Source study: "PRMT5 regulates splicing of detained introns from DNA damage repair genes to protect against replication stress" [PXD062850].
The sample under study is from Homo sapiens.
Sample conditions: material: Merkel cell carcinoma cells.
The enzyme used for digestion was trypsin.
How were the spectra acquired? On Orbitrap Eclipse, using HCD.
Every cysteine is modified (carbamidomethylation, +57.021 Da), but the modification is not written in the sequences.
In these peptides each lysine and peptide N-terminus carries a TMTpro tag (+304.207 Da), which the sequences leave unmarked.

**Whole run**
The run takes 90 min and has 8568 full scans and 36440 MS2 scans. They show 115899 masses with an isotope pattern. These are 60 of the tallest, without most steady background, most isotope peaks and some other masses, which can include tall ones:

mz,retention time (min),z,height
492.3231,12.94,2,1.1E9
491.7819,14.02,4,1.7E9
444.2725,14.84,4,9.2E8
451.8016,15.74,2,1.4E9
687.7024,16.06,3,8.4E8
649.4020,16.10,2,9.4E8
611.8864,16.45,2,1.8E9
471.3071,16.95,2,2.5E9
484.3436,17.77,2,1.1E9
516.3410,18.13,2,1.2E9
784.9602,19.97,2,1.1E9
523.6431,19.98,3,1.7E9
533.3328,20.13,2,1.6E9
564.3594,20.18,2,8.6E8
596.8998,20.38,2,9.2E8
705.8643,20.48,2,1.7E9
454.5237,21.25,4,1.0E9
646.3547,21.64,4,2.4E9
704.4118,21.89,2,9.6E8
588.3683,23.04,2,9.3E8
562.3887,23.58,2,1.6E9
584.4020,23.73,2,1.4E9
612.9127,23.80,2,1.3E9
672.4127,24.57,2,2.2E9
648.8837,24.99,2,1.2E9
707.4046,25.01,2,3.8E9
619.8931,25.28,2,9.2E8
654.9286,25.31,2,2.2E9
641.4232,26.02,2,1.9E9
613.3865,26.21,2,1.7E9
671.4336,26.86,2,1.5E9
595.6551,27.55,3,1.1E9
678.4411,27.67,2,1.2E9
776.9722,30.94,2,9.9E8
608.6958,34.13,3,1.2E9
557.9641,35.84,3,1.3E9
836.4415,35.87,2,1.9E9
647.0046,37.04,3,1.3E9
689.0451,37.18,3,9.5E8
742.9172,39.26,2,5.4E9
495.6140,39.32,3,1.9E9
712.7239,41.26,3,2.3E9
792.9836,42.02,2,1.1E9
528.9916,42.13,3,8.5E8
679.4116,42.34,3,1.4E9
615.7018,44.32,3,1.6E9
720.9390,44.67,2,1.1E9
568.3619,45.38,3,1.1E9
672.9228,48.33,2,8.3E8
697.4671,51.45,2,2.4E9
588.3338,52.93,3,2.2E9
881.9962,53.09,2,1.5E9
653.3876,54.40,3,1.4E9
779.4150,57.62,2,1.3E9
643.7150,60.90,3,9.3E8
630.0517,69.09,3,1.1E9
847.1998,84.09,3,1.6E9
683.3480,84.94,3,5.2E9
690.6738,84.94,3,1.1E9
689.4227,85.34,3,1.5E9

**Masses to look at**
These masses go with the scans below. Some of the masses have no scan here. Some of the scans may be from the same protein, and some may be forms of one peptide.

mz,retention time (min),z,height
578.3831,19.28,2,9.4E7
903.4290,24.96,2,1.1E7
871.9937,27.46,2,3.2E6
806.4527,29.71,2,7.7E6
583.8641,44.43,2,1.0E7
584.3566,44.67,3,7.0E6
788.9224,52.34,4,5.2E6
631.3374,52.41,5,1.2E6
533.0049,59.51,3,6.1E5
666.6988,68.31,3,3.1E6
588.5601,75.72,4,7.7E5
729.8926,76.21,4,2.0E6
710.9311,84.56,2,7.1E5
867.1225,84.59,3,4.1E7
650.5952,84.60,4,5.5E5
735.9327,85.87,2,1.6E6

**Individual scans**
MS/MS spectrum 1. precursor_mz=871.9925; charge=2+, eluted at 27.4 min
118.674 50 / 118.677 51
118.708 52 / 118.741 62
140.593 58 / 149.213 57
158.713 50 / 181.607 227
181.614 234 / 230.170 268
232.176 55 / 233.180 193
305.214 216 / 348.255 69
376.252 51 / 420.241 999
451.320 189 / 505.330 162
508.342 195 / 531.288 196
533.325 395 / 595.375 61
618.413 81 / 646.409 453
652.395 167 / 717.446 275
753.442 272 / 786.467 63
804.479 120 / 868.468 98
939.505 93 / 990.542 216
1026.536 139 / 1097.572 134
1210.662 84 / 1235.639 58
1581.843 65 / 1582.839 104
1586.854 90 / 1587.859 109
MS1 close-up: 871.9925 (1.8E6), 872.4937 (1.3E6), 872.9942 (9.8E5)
Candidates:
1. DILASADTGSGK - 99%
Protein: Probable ATP-dependent RNA helicase DDX59 (DDX59, Q5T1V6)
Fragment matches:
* 305.214 = cleaved tag
* 420.241 = b(1)
* 451.320 = y(1)
* 505.330 = a(2)
* 508.342 = y(2)
* 533.325 = b(2)
* 595.375 = y(3)
* 618.413 = a(3)
* 646.409 = b(3)
* 652.395 = y(4)
* 717.446 = b(4)
* 753.442 = y(5)
* 786.467 = b(5)-H2O
* 804.479 = b(5)
* 868.468 = y(6)
* 939.505 = y(7)
* 990.542 = b(7)
* 1026.536 = y(8)
* 1097.572 = y(9)
* 1210.662 = y(10)
* 1235.639 = b(10)

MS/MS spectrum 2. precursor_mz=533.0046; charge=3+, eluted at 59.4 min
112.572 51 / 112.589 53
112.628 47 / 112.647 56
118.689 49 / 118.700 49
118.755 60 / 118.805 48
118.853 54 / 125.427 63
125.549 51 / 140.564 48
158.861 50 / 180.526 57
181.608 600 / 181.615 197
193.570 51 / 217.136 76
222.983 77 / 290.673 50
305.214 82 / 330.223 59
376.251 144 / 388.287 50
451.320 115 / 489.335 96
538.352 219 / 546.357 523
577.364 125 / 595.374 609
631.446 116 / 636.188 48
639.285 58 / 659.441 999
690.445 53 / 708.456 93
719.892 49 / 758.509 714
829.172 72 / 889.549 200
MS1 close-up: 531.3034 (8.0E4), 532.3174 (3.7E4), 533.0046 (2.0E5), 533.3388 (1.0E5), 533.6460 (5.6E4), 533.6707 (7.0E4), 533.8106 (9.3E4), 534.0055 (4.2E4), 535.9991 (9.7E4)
Candidates:
1. ALGLVMLGSK - 99%
Protein: 26S proteasome non-ATPase regulatory subunit 1 (PSMD1, Q99460)
Fragment matches:
* 305.214 = cleaved tag
* 376.251 = b(1)
* 451.320 = y(1)
* 489.335 = b(2)
* 538.352 = y(2)
* 546.357 = b(3)
* 577.364 = y(3)-H2O
* 595.374 = y(3)
* 631.446 = a(4)
* 659.441 = b(4)
* 690.445 = y(4)-H2O
* 708.456 = y(4)
* 758.509 = b(5)
* 889.549 = b(6)

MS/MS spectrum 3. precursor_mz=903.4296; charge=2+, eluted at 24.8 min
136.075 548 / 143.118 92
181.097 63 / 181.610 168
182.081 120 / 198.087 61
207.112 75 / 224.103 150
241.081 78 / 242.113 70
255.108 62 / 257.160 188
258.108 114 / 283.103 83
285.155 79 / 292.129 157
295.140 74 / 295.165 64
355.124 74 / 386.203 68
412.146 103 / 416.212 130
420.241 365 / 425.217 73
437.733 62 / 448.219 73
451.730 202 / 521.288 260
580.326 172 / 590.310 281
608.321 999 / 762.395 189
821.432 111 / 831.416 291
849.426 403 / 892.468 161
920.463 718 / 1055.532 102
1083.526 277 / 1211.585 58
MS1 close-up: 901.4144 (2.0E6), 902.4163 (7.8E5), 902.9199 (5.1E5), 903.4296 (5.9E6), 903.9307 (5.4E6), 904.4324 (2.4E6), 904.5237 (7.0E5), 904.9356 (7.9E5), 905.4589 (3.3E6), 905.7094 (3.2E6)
Candidates:
1. DTSPGSAYQEGGGLY - 99%
Protein: 26S proteasome non-ATPase regulatory subunit 1 (PSMD1, Q99460)
Fragment matches:
* 136.075 = Y immonium
* 182.081 = y(1)
* 224.103 = int SPG-H2O
* 242.113 = int SPG
* 258.108 = int QE
* 285.155 = int GGGL
* 292.129 = int YQ
* 295.165 = y(2)
* 420.241 = b(1)
* 521.288 = b(2)
* 580.326 = a(3)
* 590.310 = b(3)-H2O
* 608.321 = b(3)
* 762.395 = b(5)
* 821.432 = a(6)
* 831.416 = b(6)-H2O
* 849.426 = b(6)
* 892.468 = a(7)
* 920.463 = b(7)
* 1055.532 = a(8)
* 1083.526 = b(8)
* 1211.585 = b(9)

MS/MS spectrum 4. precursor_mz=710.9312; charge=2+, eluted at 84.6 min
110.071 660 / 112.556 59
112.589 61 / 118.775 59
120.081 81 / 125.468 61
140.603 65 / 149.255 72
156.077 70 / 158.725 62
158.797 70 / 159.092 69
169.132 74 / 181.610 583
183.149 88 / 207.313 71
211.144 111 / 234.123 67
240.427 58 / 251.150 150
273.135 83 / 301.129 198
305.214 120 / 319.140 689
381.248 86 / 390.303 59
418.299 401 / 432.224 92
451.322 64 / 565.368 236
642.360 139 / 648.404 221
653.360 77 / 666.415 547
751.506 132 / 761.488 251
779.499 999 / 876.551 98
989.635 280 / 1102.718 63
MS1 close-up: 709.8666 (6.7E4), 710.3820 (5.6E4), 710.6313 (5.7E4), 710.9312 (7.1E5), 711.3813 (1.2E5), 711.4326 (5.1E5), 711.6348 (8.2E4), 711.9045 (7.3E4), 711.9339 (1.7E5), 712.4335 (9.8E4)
Candidates:
1. LFTLPLLHY - 99%
Protein: Leucine-rich repeat-containing protein 47 (LRRC47, Q8N1G4)
Fragment matches:
* 110.071 = H immonium
* 120.081 = F immonium
* 183.149 = int LP-CO
* 211.144 = int LP
* 251.150 = int LH
* 301.129 = y(2)-H2O
* 305.214 = cleaved tag
* 319.140 = y(2)
* 390.303 = a(1)
* 418.299 = b(1)
* 432.224 = y(3)
* 565.368 = b(2)
* 642.360 = y(5)
* 648.404 = b(3)-H2O
* 666.415 = b(3)
* 751.506 = a(4)
* 761.488 = b(4)-H2O
* 779.499 = b(4)
* 876.551 = b(5)
* 989.635 = b(6)
* 1102.718 = b(7)

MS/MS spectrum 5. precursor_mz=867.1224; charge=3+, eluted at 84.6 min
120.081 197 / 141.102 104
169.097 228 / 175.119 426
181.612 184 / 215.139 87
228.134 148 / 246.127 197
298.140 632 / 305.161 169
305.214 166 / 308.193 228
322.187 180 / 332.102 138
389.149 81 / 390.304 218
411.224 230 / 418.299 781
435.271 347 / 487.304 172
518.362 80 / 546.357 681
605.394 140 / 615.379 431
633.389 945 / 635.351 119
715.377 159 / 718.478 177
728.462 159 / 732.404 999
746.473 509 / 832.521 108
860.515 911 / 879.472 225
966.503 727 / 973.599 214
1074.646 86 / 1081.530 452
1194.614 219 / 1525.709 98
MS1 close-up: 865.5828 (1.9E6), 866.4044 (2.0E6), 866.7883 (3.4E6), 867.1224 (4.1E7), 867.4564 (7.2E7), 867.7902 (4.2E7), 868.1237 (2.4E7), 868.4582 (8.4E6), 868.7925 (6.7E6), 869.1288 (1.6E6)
Candidates:
1. LQSLNLTGNCLDSFPAELFR - 99%
Protein: Leucine-rich repeat-containing protein 47 (LRRC47, Q8N1G4)
Fragment matches:
* 120.081 = F immonium
* 141.102 = int PA-CO
* 169.097 = int PA
* 175.119 = y(1)
* 215.139 = int LT
* 228.134 = int LN
* 298.140 = int PAE
* 305.161 = y(2)-NH3
* 305.214 = cleaved tag
* 322.187 = y(2)
* 332.102 = int GNC
* 389.149 = int CLD
* 390.304 = a(1)
* 411.224 = int PAEL
* 418.299 = b(1)
* 435.271 = y(3)
* 518.362 = a(2)
* 546.357 = b(2)
* 605.394 = a(3)
* 615.379 = b(3)-H2O
* 633.389 = b(3)
* 635.351 = y(5)
* 715.377 = y(6)-NH3
* 718.478 = a(4)
* 728.462 = b(4)-H2O
* 732.404 = y(6)
* 746.473 = b(4)
* 832.521 = a(5)
* 860.515 = b(5)
* 879.472 = y(7)
* 966.503 = y(8)
* 973.599 = b(6)
* 1074.646 = b(7)
* 1081.530 = y(9)
* 1194.614 = y(10)
* 1525.709 = y(13)

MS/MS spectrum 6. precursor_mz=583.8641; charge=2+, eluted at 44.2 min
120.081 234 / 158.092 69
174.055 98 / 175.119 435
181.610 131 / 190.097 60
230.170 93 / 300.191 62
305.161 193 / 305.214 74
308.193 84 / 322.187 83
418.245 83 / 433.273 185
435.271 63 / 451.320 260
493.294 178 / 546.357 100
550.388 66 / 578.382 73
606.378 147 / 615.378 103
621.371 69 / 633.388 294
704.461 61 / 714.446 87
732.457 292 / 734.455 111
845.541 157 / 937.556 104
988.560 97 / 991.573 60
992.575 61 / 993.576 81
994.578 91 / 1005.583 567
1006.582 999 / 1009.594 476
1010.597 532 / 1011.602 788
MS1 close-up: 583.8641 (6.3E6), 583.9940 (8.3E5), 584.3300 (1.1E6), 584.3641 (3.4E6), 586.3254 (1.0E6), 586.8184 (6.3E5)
Candidates:
1. QLSVLFR - 99%
Protein: Mediator of RNA polymerase II transcription subunit 30 (MED30, Q96HR3)
Fragment matches:
* 120.081 = F immonium
* 158.092 = y(1)-NH3
* 175.119 = y(1)
* 300.191 = int LSV
* 305.161 = y(2)-NH3
* 305.214 = cleaved tag
* 322.187 = y(2)
* 418.245 = y(3)-NH3
* 433.273 = b(1)
* 435.271 = y(3)
* 546.357 = b(2)
* 615.378 = b(3)-H2O
* 621.371 = y(5)
* 633.388 = b(3)
* 704.461 = a(4)
* 714.446 = b(4)-H2O
* 732.457 = b(4)
* 734.455 = y(6)
* 845.541 = b(5)

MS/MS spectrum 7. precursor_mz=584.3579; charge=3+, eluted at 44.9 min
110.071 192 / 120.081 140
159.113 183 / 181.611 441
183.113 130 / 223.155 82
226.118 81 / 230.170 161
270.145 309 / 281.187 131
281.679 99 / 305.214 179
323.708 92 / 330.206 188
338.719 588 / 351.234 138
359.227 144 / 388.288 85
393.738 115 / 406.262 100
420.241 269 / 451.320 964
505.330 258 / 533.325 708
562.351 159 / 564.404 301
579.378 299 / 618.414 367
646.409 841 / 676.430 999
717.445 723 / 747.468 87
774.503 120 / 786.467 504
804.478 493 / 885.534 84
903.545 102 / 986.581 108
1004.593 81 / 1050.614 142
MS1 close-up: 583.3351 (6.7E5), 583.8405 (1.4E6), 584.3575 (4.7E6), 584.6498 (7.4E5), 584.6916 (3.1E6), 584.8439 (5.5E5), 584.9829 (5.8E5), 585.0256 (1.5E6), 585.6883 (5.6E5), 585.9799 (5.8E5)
Candidates:
1. DLLASVTAPQK - 99%
Protein: Pigment epithelium-derived factor (SERPINF1, Q95121, Bos taurus), a common contaminant
Fragment matches:
* 226.118 = int PQ
* 270.145 = int TAP
* 281.679 = y(2)-NH3++
* 305.214 = cleaved tag
* 330.206 = y(3)-NH3++
* 338.719 = y(3)++
* 420.241 = b(1)
* 451.320 = y(1)
* 505.330 = a(2)
* 533.325 = b(2)
* 562.351 = y(2)-NH3
* 579.378 = y(2)
* 618.414 = a(3)
* 646.409 = b(3)
* 676.430 = y(3)
* 717.445 = b(4)
* 747.468 = y(4)
* 786.467 = b(5)-H2O
* 804.478 = b(5)
* 885.534 = b(6)-H2O
* 903.545 = b(6)
* 986.581 = b(7)-H2O
* 1004.593 = b(7)

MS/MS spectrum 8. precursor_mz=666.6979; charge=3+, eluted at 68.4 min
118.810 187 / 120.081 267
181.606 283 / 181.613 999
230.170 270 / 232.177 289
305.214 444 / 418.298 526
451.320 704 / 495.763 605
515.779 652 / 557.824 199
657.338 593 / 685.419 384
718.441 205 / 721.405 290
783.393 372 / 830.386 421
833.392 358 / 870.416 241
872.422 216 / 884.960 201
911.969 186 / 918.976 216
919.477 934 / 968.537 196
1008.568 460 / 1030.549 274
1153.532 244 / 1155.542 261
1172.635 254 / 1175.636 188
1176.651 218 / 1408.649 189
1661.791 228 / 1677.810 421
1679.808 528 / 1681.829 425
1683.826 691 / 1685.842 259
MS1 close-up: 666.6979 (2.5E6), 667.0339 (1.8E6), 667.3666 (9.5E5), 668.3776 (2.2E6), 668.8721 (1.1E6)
Candidates:
1. LQSLFDAPDFSK with a sodium ion in place of a proton (+21.982 Da); the site is not settled - 90%
Protein: Pigment epithelium-derived factor (SERPINF1, Q95121, Bos taurus), a common contaminant
Fragment matches:
* 120.081 = F immonium
* 305.214 = cleaved tag
* 418.298 = b(1)
* 451.320 = y(1)
* 495.763 = y(6)++
* 685.419 = y(3)
* 919.477 = y(5)
* 1008.568 = b(6)
* 1176.651 = b(8)

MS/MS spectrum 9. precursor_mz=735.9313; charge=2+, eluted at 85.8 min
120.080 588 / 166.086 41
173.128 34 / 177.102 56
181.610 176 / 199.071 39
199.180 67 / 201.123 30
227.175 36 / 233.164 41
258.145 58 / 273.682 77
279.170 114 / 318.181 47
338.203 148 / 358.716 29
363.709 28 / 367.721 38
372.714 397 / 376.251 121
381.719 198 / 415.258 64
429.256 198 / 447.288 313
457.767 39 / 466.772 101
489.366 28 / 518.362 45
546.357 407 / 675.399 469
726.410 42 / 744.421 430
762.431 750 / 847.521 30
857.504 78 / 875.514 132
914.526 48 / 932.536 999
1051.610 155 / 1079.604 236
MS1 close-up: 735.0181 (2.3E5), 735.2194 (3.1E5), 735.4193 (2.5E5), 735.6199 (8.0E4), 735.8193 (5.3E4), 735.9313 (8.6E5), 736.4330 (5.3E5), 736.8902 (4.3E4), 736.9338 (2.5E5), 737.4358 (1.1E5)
Candidates:
1. AAVESLGFILF - 99%
Protein: 26S proteasome non-ATPase regulatory subunit 1 (PSMD1, Q99460)
Fragment matches:
* 120.080 = F immonium
* 166.086 = y(1)
* 173.128 = int SL-CO
* 199.180 = int IL-CO
* 201.123 = int SL
* 227.175 = int IL
* 258.145 = int SLG
* 279.170 = y(2)
* 318.181 = int LGF
* 376.251 = b(1)
* 447.288 = b(2)
* 518.362 = a(3)
* 546.357 = b(3)
* 675.399 = b(4)
* 744.421 = b(5)-H2O
* 762.431 = b(5)
* 847.521 = a(6)
* 857.504 = b(6)-H2O
* 875.514 = b(6)
* 914.526 = b(7)-H2O
* 932.536 = b(7)
* 1051.610 = a(8)
* 1079.604 = b(8)

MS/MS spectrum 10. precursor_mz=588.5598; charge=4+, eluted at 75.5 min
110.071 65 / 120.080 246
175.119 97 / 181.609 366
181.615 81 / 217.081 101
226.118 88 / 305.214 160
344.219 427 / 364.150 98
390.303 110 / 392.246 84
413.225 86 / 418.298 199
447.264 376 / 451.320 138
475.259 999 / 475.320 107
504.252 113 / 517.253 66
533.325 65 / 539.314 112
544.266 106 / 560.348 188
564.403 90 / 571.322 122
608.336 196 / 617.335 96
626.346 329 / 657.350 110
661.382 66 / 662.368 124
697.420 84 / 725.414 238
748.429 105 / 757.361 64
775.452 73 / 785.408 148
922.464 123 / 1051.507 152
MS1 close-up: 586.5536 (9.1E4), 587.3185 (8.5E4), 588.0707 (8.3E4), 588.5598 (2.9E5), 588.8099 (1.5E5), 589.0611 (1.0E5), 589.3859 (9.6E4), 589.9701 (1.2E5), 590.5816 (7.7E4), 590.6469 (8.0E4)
Candidates:
1. SFSVISEFVEHQIMHTR - 99%
Protein: Paternally-expressed gene 3 protein (PEG3, Q9GZU2)
Fragment matches:
* 110.071 = H immonium
* 120.080 = F immonium
* 175.119 = y(1)
* 305.214 = cleaved tag
* 364.150 = int SEF
* 392.246 = b(1)
* 413.225 = y(3)
* 517.253 = y(8)-H2O++
* 539.314 = b(2)
* 544.266 = y(4)
* 608.336 = b(3)-H2O
* 626.346 = b(3)
* 657.350 = y(5)
* 697.420 = a(4)
* 725.414 = b(4)
* 757.361 = y(12)++
* 785.408 = y(6)
* 922.464 = y(7)
* 1051.507 = y(8)

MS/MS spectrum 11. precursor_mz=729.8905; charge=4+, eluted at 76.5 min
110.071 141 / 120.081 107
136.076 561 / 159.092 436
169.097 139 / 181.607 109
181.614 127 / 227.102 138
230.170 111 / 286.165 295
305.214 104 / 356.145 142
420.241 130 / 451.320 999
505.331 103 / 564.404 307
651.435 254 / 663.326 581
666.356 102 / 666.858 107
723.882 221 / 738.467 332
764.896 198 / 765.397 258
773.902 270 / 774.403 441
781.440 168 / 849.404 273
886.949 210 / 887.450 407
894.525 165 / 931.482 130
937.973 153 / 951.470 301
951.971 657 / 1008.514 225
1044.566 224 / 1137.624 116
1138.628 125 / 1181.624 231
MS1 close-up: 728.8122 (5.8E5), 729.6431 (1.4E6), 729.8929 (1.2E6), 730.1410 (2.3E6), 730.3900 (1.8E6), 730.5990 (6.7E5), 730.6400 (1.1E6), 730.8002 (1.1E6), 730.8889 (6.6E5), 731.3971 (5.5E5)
Candidates:
1. SIFELWGHGQSPEELYSSLK as its M+1 isotope - 98%
Protein: tRNA (guanine(10)-N(2))-methyltransferase TRMT11 (TRMT11, Q7Z4G4)
Fragment matches:
* 110.071 = H immonium
* 120.081 = F immonium
* 136.076 = Y immonium
* 159.092 = W immonium
* 227.102 = int PE
* 305.214 = cleaved tag
* 356.145 = int PEE
* 451.320 = y(1)
* 505.331 = b(2)
* 564.404 = y(2)
* 651.435 = y(3)
* 666.356 = b(9)++
* 666.858 = b(9)++ isotope
* 738.467 = y(4)
* 764.896 = b(11)-H2O++
* 765.397 = b(11)-H2O++ isotope
* 773.902 = b(11)++
* 774.403 = b(11)++ isotope
* 781.440 = b(4)
* 886.949 = b(13)++
* 887.450 = b(13)++ isotope
* 894.525 = b(5)
* 951.470 = b(14)++
* 951.971 = b(14)++ isotope
* 1137.624 = b(7)
* 1138.628 = b(7) isotope

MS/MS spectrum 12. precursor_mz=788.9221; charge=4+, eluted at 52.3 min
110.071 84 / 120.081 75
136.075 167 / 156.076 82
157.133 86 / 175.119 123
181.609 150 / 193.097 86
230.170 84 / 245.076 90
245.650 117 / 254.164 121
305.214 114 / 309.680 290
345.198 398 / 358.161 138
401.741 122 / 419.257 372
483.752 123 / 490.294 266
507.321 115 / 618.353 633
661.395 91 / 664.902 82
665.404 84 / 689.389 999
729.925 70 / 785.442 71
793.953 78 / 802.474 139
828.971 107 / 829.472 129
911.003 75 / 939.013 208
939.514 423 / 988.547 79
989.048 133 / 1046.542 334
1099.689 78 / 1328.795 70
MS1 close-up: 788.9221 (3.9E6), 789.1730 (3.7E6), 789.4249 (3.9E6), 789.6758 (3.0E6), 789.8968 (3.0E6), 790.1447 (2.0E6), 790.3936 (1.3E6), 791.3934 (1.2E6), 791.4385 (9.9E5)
Candidates:
1. NAQAIEDMVGYAQETQHEKILR - 99%
Protein: 26S proteasome non-ATPase regulatory subunit 1 (PSMD1, Q99460)
Fragment matches:
* 110.071 = H immonium
* 136.075 = Y immonium
* 175.119 = y(1)
* 245.076 = int ED
* 305.214 = cleaved tag
* 358.161 = int IED
* 419.257 = b(1)
* 490.294 = b(2)
* 618.353 = b(3)
* 661.395 = a(4)
* 664.902 = y(8)++
* 665.404 = y(8)++ isotope
* 689.389 = b(4)
* 785.442 = b(5)-NH3
* 802.474 = b(5)
* 828.971 = y(11)++
* 829.472 = y(11)++ isotope
* 939.013 = y(13)++
* 939.514 = y(13)++ isotope
* 988.547 = y(14)++
* 989.048 = y(14)++ isotope
* 1046.542 = b(7)
* 1099.689 = y(6)
* 1328.795 = y(8)

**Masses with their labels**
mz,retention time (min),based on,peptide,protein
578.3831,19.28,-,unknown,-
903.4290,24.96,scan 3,DTSPGSAYQEGGGLY,PSMD1
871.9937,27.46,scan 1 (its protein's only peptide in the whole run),DILASADTGSGK,DDX59 (rests on one peptide)
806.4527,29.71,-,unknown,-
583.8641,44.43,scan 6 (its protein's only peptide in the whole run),QLSVLFR,MED30 (rests on one peptide)
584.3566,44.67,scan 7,DLLASVTAPQK,"SERPINF1 of Bos taurus, a contaminant"
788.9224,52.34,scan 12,NAQAIEDMVGYAQETQHEKILR,PSMD1
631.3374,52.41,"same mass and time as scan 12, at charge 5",NAQAIEDMVGYAQETQHEKILR,PSMD1
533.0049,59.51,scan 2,ALGLVMLGSK,PSMD1
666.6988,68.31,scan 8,"LQSLFDAPDFSK, carrying a sodium ion in place of a proton (+21.982 Da) at an undetermined site","SERPINF1 of Bos taurus, a contaminant"
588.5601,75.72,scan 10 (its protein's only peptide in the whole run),SFSVISEFVEHQIMHTR,PEG3 (rests on one peptide)
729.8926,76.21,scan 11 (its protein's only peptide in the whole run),SIFELWGHGQSPEELYSSLK as its M+1 isotope,TRMT11 (rests on one peptide)
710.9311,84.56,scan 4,LFTLPLLHY,LRRC47
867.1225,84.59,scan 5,LQSLNLTGNCLDSFPAELFR,LRRC47
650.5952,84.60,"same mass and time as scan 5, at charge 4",LQSLNLTGNCLDSFPAELFR,LRRC47
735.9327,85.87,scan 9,AAVESLGFILF,PSMD1

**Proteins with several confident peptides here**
- Scans 2, 3, 9 and 12: 4 peptides of 26S proteasome non-ATPase regulatory subunit 1 (PSMD1, Q99460). These scans cover residues 430-444, 515-546 and 617-627 of its 953 residues.
- Scans 4 and 5: 2 peptides of Leucine-rich repeat-containing protein 47 (LRRC47, Q8N1G4). These scans cover residues 46-54 and 155-174 of its 583 residues.
- Scans 7 and 8: 2 peptides of Pigment epithelium-derived factor (SERPINF1, Q95121, Bos taurus), a common contaminant. These scans cover residues 122-132 and 332-343 of its 416 residues.